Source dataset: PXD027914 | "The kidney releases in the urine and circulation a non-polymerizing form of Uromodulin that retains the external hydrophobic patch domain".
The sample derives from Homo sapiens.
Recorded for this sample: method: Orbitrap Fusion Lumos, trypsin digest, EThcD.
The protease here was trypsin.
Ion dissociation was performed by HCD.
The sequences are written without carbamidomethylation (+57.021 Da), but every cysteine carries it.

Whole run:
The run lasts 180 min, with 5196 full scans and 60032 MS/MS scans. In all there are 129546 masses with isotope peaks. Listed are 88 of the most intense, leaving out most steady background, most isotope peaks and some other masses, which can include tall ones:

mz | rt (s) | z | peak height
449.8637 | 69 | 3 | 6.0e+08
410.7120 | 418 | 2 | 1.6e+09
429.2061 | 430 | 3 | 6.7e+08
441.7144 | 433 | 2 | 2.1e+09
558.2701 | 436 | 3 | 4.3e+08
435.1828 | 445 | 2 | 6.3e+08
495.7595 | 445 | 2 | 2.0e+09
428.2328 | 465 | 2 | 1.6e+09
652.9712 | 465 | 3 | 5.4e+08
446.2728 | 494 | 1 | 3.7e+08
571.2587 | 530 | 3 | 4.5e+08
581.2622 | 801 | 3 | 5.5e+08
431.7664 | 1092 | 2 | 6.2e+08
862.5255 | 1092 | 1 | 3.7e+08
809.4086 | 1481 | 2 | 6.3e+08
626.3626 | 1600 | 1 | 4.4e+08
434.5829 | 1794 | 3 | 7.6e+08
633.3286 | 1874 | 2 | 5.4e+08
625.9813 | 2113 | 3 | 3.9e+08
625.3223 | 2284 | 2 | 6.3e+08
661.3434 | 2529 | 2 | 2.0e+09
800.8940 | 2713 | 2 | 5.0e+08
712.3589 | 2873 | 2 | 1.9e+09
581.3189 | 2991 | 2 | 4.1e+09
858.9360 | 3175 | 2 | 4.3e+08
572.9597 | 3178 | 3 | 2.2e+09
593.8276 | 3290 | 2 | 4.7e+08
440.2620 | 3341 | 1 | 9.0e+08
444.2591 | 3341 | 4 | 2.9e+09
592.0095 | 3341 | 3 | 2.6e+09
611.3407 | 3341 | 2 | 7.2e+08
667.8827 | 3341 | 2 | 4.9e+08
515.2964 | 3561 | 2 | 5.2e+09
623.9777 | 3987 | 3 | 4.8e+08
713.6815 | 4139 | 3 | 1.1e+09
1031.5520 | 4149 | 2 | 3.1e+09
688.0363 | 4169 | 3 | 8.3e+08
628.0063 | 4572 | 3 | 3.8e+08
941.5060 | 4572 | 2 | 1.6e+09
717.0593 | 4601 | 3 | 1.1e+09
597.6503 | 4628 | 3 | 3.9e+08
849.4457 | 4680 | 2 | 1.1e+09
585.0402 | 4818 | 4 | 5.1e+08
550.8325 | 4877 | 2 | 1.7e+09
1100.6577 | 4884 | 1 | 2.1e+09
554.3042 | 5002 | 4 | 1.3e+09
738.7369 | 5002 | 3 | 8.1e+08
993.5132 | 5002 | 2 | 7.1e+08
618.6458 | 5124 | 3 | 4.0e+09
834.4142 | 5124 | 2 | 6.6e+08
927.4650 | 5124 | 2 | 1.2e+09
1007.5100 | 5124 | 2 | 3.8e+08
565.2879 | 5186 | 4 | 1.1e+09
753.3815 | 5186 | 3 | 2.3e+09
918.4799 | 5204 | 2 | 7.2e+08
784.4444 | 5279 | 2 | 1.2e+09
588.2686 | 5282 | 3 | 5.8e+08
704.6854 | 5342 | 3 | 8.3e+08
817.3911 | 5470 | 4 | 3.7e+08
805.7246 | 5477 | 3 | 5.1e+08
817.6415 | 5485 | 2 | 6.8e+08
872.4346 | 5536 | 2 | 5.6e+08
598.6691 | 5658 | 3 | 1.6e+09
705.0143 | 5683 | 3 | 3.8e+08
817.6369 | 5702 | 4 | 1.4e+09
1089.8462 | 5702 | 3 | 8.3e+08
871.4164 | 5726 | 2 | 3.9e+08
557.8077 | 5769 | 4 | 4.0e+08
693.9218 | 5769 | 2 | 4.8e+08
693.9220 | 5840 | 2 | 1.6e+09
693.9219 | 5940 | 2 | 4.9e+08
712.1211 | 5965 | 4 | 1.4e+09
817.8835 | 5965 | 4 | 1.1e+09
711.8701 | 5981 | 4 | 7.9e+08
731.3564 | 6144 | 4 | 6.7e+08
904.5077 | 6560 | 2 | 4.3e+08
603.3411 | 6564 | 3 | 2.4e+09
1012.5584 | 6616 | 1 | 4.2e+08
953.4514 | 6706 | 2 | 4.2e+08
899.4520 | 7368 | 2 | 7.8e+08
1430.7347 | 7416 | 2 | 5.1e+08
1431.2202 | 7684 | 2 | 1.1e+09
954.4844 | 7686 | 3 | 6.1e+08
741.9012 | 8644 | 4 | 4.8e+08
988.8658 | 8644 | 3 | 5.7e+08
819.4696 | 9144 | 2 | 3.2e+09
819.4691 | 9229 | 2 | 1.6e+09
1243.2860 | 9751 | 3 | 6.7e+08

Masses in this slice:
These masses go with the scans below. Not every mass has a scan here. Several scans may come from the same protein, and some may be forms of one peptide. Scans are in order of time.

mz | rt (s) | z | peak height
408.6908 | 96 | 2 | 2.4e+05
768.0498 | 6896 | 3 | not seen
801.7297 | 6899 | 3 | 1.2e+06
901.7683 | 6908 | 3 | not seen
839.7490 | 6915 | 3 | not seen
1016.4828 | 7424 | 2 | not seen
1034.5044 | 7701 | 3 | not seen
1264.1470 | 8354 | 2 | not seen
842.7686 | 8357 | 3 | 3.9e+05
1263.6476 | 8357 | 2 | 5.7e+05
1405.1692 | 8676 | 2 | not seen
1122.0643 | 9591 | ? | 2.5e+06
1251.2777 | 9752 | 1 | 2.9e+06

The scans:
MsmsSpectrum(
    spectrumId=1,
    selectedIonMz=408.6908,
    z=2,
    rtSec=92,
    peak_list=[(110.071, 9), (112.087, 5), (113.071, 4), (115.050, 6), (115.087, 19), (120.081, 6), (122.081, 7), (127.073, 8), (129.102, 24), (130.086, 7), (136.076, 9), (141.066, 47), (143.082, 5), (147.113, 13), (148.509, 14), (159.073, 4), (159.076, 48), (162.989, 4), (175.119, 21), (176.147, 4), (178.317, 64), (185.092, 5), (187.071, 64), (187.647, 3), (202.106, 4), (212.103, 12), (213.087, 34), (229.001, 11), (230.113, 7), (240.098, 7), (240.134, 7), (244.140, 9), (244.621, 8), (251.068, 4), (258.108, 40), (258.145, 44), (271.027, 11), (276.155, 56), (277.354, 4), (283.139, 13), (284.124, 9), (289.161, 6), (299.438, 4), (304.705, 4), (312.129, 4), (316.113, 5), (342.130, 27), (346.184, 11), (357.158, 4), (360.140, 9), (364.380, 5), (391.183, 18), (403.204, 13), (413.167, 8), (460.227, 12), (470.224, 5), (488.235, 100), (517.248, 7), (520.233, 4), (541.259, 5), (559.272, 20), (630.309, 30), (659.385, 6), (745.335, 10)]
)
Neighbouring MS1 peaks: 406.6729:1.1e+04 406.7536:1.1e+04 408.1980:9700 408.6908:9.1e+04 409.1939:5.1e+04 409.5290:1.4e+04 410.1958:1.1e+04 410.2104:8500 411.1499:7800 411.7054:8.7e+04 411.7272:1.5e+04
Best match: ADAAPDEK - firm, 99%
Protein: Polymeric immunoglobulin receptor (PIGR, P01833)
Ions assigned: 147.113 y1 +K | 276.155 y2 +E | 391.183 y3 +D | 488.235 y4 +P | 244.621 y4(2+) | 559.272 y5 +A | 630.309 y6 +A | 745.335 y7 +D | 187.071 b2 +AD | 258.108 b3 +A | 129.102 y1-H2O | 130.086 y1-NH3 | 258.145 y2-H2O | 470.224 y4-H2O | 541.259 y5-H2O | 240.098 b3-H2O | 159.076 a2 | 230.113 a3 | 115.087 int(AA-CO) | 143.082 int(AA) | 185.092 int(PD-CO) | 213.087 int(PD) | 240.134 int(AAP) | 284.124 int(APD) | 342.130 int(PDE) | 413.167 int(APDE)

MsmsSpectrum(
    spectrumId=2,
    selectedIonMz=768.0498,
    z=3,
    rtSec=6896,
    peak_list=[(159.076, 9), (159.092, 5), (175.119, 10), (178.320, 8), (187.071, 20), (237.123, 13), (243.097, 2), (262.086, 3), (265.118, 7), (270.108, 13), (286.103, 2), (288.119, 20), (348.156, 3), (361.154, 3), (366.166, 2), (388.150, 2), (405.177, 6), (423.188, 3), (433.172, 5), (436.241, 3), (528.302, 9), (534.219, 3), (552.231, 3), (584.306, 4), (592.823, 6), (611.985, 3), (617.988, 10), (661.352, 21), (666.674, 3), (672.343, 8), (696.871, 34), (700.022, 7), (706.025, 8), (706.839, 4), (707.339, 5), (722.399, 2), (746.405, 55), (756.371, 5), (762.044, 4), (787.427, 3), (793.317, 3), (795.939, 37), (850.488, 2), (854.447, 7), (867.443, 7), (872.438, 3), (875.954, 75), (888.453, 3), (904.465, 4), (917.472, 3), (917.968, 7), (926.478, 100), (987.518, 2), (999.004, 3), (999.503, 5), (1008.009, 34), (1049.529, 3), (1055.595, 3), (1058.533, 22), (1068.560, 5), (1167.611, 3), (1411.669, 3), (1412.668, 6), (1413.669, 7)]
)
Best match: GETYTCVVAHEALPNRVTER - firm, 99%
Protein: Immunoglobulin heavy constant mu (IGHM, P01871)
Ions assigned: 175.119 y1 +R | 436.241 y7(2+) | 1055.595 y9 +AL | 528.302 y9(2+) | 592.823 y10(2+) +E | 661.352 y11(2+) +H | 696.871 y12(2+) +A | 746.405 y13(2+) +V | 795.939 y14(2+) +V | 875.954 y15(2+) +C | 926.478 y16(2+) +T | 1008.009 y17(2+) +Y | 672.343 y17(3+) | 1058.533 y18(2+) +T | 706.025 y18(3+) | 187.071 b2 +GE | 288.119 b3 +T | 552.231 b5 +YT | 854.447 y7-NH3 | 1167.611 y10-NH3 | 584.306 y10-NH3(2+) | 787.427 y14-NH3(2+) | 867.443 y15-NH3(2+) | 917.472 y16-H2O(2+) | 917.968 y16-NH3(2+) | 999.004 y17-H2O(2+) | 999.503 y17-NH3(2+) | 1049.529 y18-H2O(2+) | 270.108 b3-H2O | 433.172 b4-H2O | 534.219 b5-H2O | 793.317 b7-H2O | 159.076 a2 | 762.044 precursor-H2O(3+) | 237.123 int(TY-CO) | 262.086 int(TC) | 265.118 int(TY) | 348.156 int(TYT-H2O) | 361.154 int(TCV) | 366.166 int(TYT)

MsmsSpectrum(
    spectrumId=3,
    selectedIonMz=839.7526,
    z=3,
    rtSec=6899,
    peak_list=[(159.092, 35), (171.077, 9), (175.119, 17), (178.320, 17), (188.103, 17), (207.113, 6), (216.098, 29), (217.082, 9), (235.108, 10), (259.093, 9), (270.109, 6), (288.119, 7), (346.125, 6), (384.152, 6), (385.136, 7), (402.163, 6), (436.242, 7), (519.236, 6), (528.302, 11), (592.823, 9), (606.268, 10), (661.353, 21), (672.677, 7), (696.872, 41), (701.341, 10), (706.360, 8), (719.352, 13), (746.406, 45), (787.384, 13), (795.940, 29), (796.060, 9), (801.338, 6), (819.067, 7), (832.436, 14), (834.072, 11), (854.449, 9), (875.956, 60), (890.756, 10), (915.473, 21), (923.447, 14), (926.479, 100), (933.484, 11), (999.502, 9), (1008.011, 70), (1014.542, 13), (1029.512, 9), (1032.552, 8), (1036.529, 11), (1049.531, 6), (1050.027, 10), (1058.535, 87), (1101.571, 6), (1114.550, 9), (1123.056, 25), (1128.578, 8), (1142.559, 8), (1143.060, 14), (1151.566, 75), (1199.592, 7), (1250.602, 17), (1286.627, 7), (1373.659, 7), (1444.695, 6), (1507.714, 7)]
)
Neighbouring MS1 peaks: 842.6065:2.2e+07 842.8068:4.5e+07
Relative to scan 2, this peptide measures about 215.11 Da heavier. Shared peaks include that scan's y11(2+), y12(2+), y13(2+), y14(2+), y15(2+), y16(2+), y17(2+) and y18(2+).
Best match: NTGETYTCVVAHEALPNRVTER - good, 90%
Protein: Immunoglobulin heavy constant mu (IGHM, P01871)
Ions assigned: 175.119 y1 +R | 436.242 y7(2+) | 528.302 y9(2+) +AL | 592.823 y10(2+) +E | 661.353 y11(2+) +H | 696.872 y12(2+) +A | 746.406 y13(2+) +V | 795.940 y14(2+) +V | 875.956 y15(2+) +C | 926.479 y16(2+) +T | 1008.011 y17(2+) +Y | 1058.535 y18(2+) +T | 1123.056 y19(2+) +E | 1151.566 y20(2+) +G | 216.098 b2 +NT | 402.163 b4 +GE | 854.449 y7-NH3 | 999.502 y17-NH3(2+) | 1049.531 y18-H2O(2+) | 1050.027 y18-NH3(2+) | 1114.550 y19-NH3(2+) | 1142.559 y20-H2O(2+) | 1143.060 y20-NH3(2+) | 384.152 b4-H2O | 385.136 b4-NH3 | 188.103 a2 | 834.072 precursor-NH3(3+) | 270.109 int(TGE-H2O) | 288.119 int(TGE)

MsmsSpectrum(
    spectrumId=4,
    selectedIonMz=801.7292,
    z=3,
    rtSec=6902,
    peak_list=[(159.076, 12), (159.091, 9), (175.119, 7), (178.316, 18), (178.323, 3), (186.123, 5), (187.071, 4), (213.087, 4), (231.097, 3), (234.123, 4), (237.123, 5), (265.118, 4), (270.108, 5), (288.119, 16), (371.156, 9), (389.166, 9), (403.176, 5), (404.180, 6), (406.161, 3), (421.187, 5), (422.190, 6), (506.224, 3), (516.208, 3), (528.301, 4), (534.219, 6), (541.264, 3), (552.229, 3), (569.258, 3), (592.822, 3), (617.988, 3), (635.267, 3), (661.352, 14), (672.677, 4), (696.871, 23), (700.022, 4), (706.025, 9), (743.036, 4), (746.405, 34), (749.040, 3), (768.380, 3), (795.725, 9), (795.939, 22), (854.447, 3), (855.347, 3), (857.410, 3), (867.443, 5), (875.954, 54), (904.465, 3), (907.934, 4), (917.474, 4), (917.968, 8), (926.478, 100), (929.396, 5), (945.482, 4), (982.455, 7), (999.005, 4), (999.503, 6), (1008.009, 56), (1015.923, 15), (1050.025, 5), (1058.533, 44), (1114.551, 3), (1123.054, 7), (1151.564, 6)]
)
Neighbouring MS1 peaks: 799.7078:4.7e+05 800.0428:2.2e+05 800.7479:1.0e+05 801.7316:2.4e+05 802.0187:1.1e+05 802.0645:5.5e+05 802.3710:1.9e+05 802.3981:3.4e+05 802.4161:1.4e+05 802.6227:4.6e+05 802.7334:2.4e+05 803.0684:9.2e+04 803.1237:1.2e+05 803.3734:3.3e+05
Relative to scan 2, this peptide measures about 101.04 Da heavier. Shared peaks include scan 2's y12(2+), y13(2+), y14(2+), y15(2+), y16(2+), y17(2+), y18(2+) and y18(3+). Moved by the same mass: scan 2's b3 to 389.166 (b4 here).
Best match: TGETYTCVVAHEALPNRVTER - firm, 99%
Protein: Immunoglobulin heavy constant mu (IGHM, P01871)
Ions assigned: 175.119 y1 +R | 528.301 y9(2+) | 592.822 y10(2+) +E | 661.352 y11(2+) +H | 696.871 y12(2+) +A | 746.405 y13(2+) +V | 795.939 y14(2+) +V | 875.954 y15(2+) +C | 926.478 y16(2+) +T | 1008.009 y17(2+) +Y | 1058.533 y18(2+) +T | 706.025 y18(3+) | 1123.054 y19(2+) +E | 749.040 y19(3+) | 1151.564 y20(2+) +G | 159.076 b2 +TG | 288.119 b3 +E | 389.166 b4 +T | 552.229 b5 +Y | 854.447 y7-NH3 | 867.443 y15-NH3(2+) | 917.474 y16-H2O(2+) | 917.968 y16-NH3(2+) | 999.005 y17-H2O(2+) | 999.503 y17-NH3(2+) | 1050.025 y18-NH3(2+) | 1114.551 y19-NH3(2+) | 270.108 b3-H2O | 371.156 b4-H2O | 534.219 b5-H2O | 635.267 b6-H2O | 795.725 precursor-H2O(3+) | 187.071 int(GE) | 213.087 int(ET-H2O) | 231.097 int(ET) | 237.123 int(TY-CO) | 265.118 int(TY)

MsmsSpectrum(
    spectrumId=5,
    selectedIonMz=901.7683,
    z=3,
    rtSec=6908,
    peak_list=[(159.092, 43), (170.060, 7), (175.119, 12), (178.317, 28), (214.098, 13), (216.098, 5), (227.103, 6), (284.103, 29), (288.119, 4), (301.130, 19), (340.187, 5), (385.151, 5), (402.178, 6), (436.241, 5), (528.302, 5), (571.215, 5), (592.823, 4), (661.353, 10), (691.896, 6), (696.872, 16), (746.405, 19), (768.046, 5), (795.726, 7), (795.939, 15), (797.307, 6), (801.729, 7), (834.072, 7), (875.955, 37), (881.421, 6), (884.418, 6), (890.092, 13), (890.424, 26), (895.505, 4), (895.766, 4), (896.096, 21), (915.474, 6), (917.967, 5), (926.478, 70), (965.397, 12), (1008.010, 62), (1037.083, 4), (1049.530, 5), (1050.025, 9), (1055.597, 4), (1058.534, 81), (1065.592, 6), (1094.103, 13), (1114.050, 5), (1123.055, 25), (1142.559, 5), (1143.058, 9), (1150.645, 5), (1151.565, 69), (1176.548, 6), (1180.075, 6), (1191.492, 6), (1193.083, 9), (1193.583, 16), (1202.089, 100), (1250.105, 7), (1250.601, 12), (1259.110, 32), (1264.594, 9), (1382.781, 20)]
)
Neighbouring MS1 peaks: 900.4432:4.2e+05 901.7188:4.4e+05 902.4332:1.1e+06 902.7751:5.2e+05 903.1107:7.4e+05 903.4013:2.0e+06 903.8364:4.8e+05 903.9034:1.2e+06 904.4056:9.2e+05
Compared with scan 3, this peptide measures about 186.05 Da heavier. The peaks in common include that scan's y13(2+), y14(2+), y15(2+), y16(2+), y17(2+), y18(2+), y19(2+) and y20(2+).
Best match: WNTGETYTCVVAHEALPNRVTER - firm, 99%
Protein: Immunoglobulin heavy constant mu (IGHM, P01871)
Ions assigned: 175.119 y1 +R | 436.241 y7(2+) | 1055.597 y9 +AL | 528.302 y9(2+) | 592.823 y10(2+) +E | 661.353 y11(2+) +H | 696.872 y12(2+) +A | 746.405 y13(2+) +V | 795.939 y14(2+) +V | 875.955 y15(2+) +C | 926.478 y16(2+) +T | 1008.010 y17(2+) +Y | 1058.534 y18(2+) +T | 1123.055 y19(2+) +E | 1151.565 y20(2+) +G | 768.046 y20(3+) | 1202.089 y21(2+) +T | 801.729 y21(3+) | 1259.110 y22(2+) +N | 301.130 b2 +WN | 402.178 b3 +T | 917.967 y16-NH3(2+) | 1049.530 y18-H2O(2+) | 1050.025 y18-NH3(2+) | 1114.050 y19-H2O(2+) | 1142.559 y20-H2O(2+) | 1143.058 y20-NH3(2+) | 1193.083 y21-H2O(2+) | 1193.583 y21-NH3(2+) | 1250.105 y22-H2O(2+) | 1250.601 y22-NH3(2+) | 284.103 b2-NH3 | 385.151 b3-NH3 | 571.215 b5-NH3 | 895.766 precursor-H2O(3+) | 896.096 precursor-NH3(3+) | 216.098 int(NT) | 288.119 int(TGE) | 159.092 imm. W

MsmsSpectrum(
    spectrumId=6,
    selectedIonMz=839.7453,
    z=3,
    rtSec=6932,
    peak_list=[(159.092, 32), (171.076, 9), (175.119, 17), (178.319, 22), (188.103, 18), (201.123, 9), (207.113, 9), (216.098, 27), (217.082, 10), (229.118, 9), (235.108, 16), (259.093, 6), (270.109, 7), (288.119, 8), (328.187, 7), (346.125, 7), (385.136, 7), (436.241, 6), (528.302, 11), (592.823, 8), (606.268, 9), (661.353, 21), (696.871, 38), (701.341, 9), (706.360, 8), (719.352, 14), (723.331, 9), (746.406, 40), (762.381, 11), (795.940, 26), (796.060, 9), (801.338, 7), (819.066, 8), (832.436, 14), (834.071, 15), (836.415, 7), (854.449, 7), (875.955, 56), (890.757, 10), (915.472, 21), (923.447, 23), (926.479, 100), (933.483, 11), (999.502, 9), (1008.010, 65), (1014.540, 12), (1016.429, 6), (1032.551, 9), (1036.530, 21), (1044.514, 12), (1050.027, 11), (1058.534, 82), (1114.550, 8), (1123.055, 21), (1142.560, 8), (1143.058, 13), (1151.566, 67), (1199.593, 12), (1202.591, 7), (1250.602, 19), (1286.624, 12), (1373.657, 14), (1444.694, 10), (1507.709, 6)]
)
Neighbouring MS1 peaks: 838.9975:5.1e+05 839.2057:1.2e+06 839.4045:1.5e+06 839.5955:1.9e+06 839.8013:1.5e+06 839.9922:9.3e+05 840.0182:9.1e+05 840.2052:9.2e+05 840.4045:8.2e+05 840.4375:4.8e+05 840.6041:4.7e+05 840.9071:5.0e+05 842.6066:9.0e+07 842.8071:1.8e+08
The same precursor as scan 3. Recurring here: that scan's y13(2+), y14(2+), y15(2+), y16(2+), y17(2+), y18(2+), y19(2+) and y20(2+).
Best match: NTGETYTCVVAHEALPNRVTER - firm, 99%
Protein: Immunoglobulin heavy constant mu (IGHM, P01871)
Ions assigned: 175.119 y1 +R | 436.241 y7(2+) | 528.302 y9(2+) +AL | 592.823 y10(2+) +E | 661.353 y11(2+) +H | 696.871 y12(2+) +A | 746.406 y13(2+) +V | 795.940 y14(2+) +V | 875.955 y15(2+) +C | 926.479 y16(2+) +T | 1008.010 y17(2+) +Y | 1058.534 y18(2+) +T | 1123.055 y19(2+) +E | 1151.566 y20(2+) +G | 216.098 b2 +NT | 854.449 y7-NH3 | 999.502 y17-NH3(2+) | 1050.027 y18-NH3(2+) | 1114.550 y19-NH3(2+) | 1142.560 y20-H2O(2+) | 1143.058 y20-NH3(2+) | 385.136 b4-NH3 | 188.103 a2 | 834.071 precursor-NH3(3+) | 201.123 int(VT) | 270.109 int(TGE-H2O) | 288.119 int(TGE)

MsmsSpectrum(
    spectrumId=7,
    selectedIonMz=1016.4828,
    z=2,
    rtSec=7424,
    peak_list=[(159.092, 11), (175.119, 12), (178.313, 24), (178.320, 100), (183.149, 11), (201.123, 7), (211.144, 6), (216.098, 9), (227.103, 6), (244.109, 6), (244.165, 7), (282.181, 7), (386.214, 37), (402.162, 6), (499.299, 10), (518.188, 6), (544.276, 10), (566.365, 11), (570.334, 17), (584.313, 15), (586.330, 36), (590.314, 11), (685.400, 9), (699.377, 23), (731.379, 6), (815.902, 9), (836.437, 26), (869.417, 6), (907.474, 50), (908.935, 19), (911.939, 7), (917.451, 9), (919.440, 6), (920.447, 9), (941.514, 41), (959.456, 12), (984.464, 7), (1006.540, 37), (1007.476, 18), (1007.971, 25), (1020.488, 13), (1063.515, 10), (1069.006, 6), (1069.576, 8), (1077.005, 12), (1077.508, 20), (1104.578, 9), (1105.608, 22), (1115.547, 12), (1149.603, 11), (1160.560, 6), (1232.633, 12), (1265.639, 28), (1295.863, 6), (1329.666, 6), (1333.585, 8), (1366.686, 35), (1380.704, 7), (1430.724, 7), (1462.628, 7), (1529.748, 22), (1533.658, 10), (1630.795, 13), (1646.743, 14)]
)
Against scan 6, the neutral mass is about 485.26 Da lighter. The peaks in common include that scan's b2 and y1. Moved by the same mass, divided by the ion's charge: scan 6's y18(2+) to 815.902 (y14(2+) here), y20(2+) to 908.935 (y16(2+) here).
Best match: NTGETYTCVVAHEALPNR - firm, 99%
Protein: Immunoglobulin heavy constant mu (IGHM, P01871)
Ions assigned: 175.119 y1 +R | 386.214 y3 +PN | 499.299 y4 +L | 570.334 y5 +A | 699.377 y6 +E | 836.437 y7 +H | 907.474 y8 +A | 1006.540 y9 +V | 1105.608 y10 +V | 1265.639 y11 +C | 1366.686 y12 +T | 1529.748 y13 +Y | 1630.795 y14 +T | 815.902 y14(2+) | 908.935 y16(2+) +GE | 959.456 y17(2+) +T | 216.098 b2 +NT | 402.162 b4 +GE | 1333.585 b12 | 1462.628 b13 +E | 1533.658 b14 +A | 1646.743 b15 +L | 1007.476 precursor-H2O(2+) | 1007.971 precursor-NH3(2+) | 183.149 int(LP-CO) | 211.144 int(LP) | 282.181 int(ALP)

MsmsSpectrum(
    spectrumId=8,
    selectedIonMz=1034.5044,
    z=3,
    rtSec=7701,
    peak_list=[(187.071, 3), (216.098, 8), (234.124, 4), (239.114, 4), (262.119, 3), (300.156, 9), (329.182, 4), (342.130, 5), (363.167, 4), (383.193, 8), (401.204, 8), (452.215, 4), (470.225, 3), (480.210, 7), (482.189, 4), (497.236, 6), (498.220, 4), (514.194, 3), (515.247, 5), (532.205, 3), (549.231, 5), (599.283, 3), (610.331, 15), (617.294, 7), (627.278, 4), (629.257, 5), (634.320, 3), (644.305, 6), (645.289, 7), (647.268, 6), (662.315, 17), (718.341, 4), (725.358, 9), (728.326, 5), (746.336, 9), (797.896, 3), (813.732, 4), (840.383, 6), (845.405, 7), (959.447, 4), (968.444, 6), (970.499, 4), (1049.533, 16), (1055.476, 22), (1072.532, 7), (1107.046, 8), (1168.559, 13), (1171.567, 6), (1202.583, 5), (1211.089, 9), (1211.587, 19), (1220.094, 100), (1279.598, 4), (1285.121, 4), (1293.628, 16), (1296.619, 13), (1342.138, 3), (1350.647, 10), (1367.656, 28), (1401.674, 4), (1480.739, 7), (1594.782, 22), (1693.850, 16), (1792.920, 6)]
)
Best match: AN[+0.9840]LTNFPENGTFVVNIAQLSQDDSGRYK at M+2 - good, 90%
Protein: Polymeric immunoglobulin receptor (PIGR, P01833)
Ions assigned: 610.331 y5 | 725.358 y6 +D | 840.383 y7 +D | 968.444 y8 +Q | 1055.476 y9 +S | 1168.559 y10 +L | 1296.619 y11 +Q | 1367.656 y12 +A | 1480.739 y13 +I | 1594.782 y14 +N | 797.896 y14(2+) | 1693.850 y15 +V | 1792.920 y16 +V | 970.499 y17(2+) +F | 1049.533 y19(2+) +GT | 187.071 b2 +AN[+0.9840] | 300.156 b3 +L | 401.204 b4 +T | 515.247 b5 +N | 662.315 b6 +F | 1279.598 y11-NH3 | 1211.089 y22-NH3(2+) | 383.193 b4-H2O | 497.236 b5-H2O | 498.220 b5-NH3 | 644.305 b6-H2O | 645.289 b6-NH3 | 634.320 a6 | 216.098 int(TN) | 234.124 int(NF-CO) | 262.119 int(NF) | 329.182 int(LTN) | 363.167 int(TNF) | 1211.587 y22-NH3(2+)+i

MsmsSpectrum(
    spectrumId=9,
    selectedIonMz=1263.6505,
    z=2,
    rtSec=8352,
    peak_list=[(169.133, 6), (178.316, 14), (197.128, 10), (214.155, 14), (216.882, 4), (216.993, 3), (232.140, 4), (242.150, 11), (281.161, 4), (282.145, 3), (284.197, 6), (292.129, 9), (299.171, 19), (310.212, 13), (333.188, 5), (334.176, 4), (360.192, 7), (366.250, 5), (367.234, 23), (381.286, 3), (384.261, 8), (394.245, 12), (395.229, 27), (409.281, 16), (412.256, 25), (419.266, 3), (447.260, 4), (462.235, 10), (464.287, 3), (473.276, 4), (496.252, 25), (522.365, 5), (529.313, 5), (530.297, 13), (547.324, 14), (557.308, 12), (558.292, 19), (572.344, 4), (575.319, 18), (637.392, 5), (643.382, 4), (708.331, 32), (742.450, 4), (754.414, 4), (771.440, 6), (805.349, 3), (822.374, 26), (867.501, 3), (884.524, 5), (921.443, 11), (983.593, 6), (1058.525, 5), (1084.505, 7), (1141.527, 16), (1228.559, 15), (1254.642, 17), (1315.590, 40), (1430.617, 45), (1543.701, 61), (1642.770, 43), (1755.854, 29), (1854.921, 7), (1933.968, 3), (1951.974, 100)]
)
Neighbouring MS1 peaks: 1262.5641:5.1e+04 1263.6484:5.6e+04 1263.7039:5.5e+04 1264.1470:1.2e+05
Best match: QIGLYPVLVIDSSGYVNPN[+0.9840]YTGR - firm, 98%
Protein: Polymeric immunoglobulin receptor (PIGR, P01833)
Ions assigned: 232.140 y2 +GR | 333.188 y3 +T | 496.252 y4 +Y | 708.331 y6 +PN[+0.9840] | 822.374 y7 +N | 921.443 y8 +V | 1084.505 y9 +Y | 1141.527 y10 +G | 1228.559 y11 +S | 1315.590 y12 +S | 1430.617 y13 +D | 1543.701 y14 +I | 1642.770 y15 +V | 1755.854 y16 +L | 1854.921 y17 +V | 1951.974 y18 +P | 242.150 b2 +QI | 299.171 b3 +G | 412.256 b4 +L | 575.319 b5 +Y | 771.440 b7 +PV | 884.524 b8 +L | 983.593 b9 +V | 805.349 y7-NH3 | 1933.968 y18-H2O | 281.161 b3-H2O | 282.145 b3-NH3 | 394.245 b4-H2O | 395.229 b4-NH3 | 557.308 b5-H2O | 558.292 b5-NH3 | 754.414 b7-NH3 | 867.501 b8-NH3 | 214.155 a2 | 384.261 a4 | 547.324 a5 | 1254.642 precursor-H2O(2+) | 169.133 int(PV-CO) | 197.128 int(PV) | 284.197 int(IGL) | 310.212 int(PVL) | 334.176 int(GLY) | 360.192 int(YPV) | 409.281 int(PVLV) | 447.260 int(IGLY) | 473.276 int(LYPV) | 522.365 int(PVLVI) | 637.392 int(PVLVID)

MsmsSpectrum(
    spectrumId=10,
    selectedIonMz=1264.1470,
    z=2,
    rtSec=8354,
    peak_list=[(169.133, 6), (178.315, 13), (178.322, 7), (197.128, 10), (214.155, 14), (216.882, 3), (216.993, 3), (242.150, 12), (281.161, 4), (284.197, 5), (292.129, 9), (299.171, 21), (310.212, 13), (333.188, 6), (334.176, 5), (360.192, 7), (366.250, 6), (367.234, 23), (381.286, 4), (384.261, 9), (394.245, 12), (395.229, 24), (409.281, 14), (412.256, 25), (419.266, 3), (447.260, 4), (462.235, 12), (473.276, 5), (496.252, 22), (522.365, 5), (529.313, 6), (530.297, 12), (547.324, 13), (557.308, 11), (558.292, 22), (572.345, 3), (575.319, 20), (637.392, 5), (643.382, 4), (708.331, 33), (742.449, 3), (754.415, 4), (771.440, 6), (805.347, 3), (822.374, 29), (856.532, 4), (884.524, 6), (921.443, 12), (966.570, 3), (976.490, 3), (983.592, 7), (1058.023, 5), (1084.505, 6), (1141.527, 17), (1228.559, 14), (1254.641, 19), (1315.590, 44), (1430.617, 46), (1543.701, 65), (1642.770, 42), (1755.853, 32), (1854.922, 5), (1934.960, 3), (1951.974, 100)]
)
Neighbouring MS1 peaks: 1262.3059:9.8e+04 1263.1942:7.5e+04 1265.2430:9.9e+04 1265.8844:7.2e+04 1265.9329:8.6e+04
Best match: QIGLYPVLVIDSSGYVNPN[+0.9840]YTGR at M+1 - good, 90%
Protein: Polymeric immunoglobulin receptor (PIGR, P01833)
Ions assigned: 333.188 y3 +TGR | 496.252 y4 +Y | 708.331 y6 +PN[+0.9840] | 822.374 y7 +N | 921.443 y8 +V | 1084.505 y9 +Y | 1141.527 y10 +G | 1228.559 y11 +S | 1315.590 y12 +S | 1430.617 y13 +D | 1543.701 y14 +I | 1642.770 y15 +V | 1755.853 y16 +L | 1854.922 y17 +V | 1951.974 y18 +P | 976.490 y18(2+) | 1058.023 y19(2+) +Y | 242.150 b2 +QI | 299.171 b3 +G | 412.256 b4 +L | 575.319 b5 +Y | 771.440 b7 +PV | 884.524 b8 +L | 983.592 b9 +V | 805.347 y7-NH3 | 1934.960 y18-NH3 | 281.161 b3-H2O | 394.245 b4-H2O | 395.229 b4-NH3 | 557.308 b5-H2O | 558.292 b5-NH3 | 754.415 b7-NH3 | 966.570 b9-NH3 | 214.155 a2 | 384.261 a4 | 547.324 a5 | 856.532 a8 | 1254.641 precursor-H2O(2+) | 169.133 int(PV-CO) | 197.128 int(PV) | 284.197 int(IGL) | 310.212 int(PVL) | 334.176 int(GLY) | 360.192 int(YPV) | 409.281 int(PVLV) | 447.260 int(IGLY) | 473.276 int(LYPV) | 522.365 int(PVLVI) | 637.392 int(PVLVID)

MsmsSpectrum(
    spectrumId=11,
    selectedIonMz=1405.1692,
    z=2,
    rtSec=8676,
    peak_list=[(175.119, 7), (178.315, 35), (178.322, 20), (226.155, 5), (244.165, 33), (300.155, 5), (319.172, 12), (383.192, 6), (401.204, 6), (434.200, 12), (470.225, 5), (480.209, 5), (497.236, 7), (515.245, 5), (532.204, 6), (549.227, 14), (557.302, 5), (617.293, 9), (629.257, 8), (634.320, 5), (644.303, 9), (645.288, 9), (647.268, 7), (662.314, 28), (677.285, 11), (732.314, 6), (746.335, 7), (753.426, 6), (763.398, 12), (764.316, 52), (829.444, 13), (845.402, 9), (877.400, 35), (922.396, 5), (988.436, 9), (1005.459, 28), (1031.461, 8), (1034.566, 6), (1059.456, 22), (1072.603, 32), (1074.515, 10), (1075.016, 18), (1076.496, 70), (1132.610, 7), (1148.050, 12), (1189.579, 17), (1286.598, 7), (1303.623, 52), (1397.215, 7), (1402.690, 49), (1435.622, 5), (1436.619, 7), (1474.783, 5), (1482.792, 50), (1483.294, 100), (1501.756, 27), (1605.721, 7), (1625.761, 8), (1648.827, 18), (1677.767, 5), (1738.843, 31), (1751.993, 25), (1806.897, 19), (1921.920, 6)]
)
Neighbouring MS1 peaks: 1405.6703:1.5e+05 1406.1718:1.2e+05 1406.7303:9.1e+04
Best match: AN[+0.9840]LTNFPEN[+0.9840]GTFVVNIAQLSQDDSGR - good, 95%
Protein: Polymeric immunoglobulin receptor (PIGR, P01833)
Ions assigned: 175.119 y1 +R | 319.172 y3 +SG | 434.200 y4 +D | 549.227 y5 +D | 677.285 y6 +Q | 764.316 y7 +S | 877.400 y8 +L | 1005.459 y9 +Q | 1076.496 y10 +A | 1189.579 y11 +I | 1303.623 y12 +N | 1402.690 y13 +V | 1501.756 y14 +V | 1648.827 y15 +F | 1806.897 y17 +GT | 1921.920 y18 +N[+0.9840] | 1074.515 y20(2+) +PE | 1148.050 y21(2+) +F | 300.155 b3 +AN[+0.9840]L | 401.204 b4 +T | 515.245 b5 +N | 662.314 b6 +F | 532.204 y5-NH3 | 988.436 y9-NH3 | 1286.598 y12-NH3 | 383.192 b4-H2O | 497.236 b5-H2O | 644.303 b6-H2O | 645.288 b6-NH3 | 634.320 a6 | 647.268 int(PEN[+0.9840]GTF) | 1075.016 y20(2+)+i

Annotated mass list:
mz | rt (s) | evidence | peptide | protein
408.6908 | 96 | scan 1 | ADAAPDEK | PIGR
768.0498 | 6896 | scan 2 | GETYTCVVAHEALPNRVTER | IGHM
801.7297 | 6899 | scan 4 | TGETYTCVVAHEALPNRVTER | IGHM
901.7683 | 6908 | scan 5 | WNTGETYTCVVAHEALPNRVTER | IGHM
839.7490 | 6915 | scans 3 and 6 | NTGETYTCVVAHEALPNRVTER | IGHM
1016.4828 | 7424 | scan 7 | NTGETYTCVVAHEALPNR | IGHM
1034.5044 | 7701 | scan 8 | AN[+0.9840]LTNFPENGTFVVNIAQLSQDDSGRYK at M+2 | PIGR
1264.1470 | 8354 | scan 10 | QIGLYPVLVIDSSGYVNPN[+0.9840]YTGR at M+1 | PIGR
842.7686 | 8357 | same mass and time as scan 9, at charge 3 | QIGLYPVLVIDSSGYVNPN[+0.9840]YTGR | PIGR
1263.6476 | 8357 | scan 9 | QIGLYPVLVIDSSGYVNPN[+0.9840]YTGR | PIGR
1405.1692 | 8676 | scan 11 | AN[+0.9840]LTNFPEN[+0.9840]GTFVVNIAQLSQDDSGR | PIGR
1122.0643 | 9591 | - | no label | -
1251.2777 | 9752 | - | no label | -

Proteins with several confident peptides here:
- Scans 1, 8, 9, 10 and 11: 4 peptides of Polymeric immunoglobulin receptor (PIGR, P01833). These scans cover residues 82-109, 168-190 and 578-585 of its 764 residues.
- Scans 2, 3, 4, 5, 6 and 7: 5 peptides of Immunoglobulin heavy constant mu (IGHM, P01871). These scans cover residues 405-427 of its 474 residues.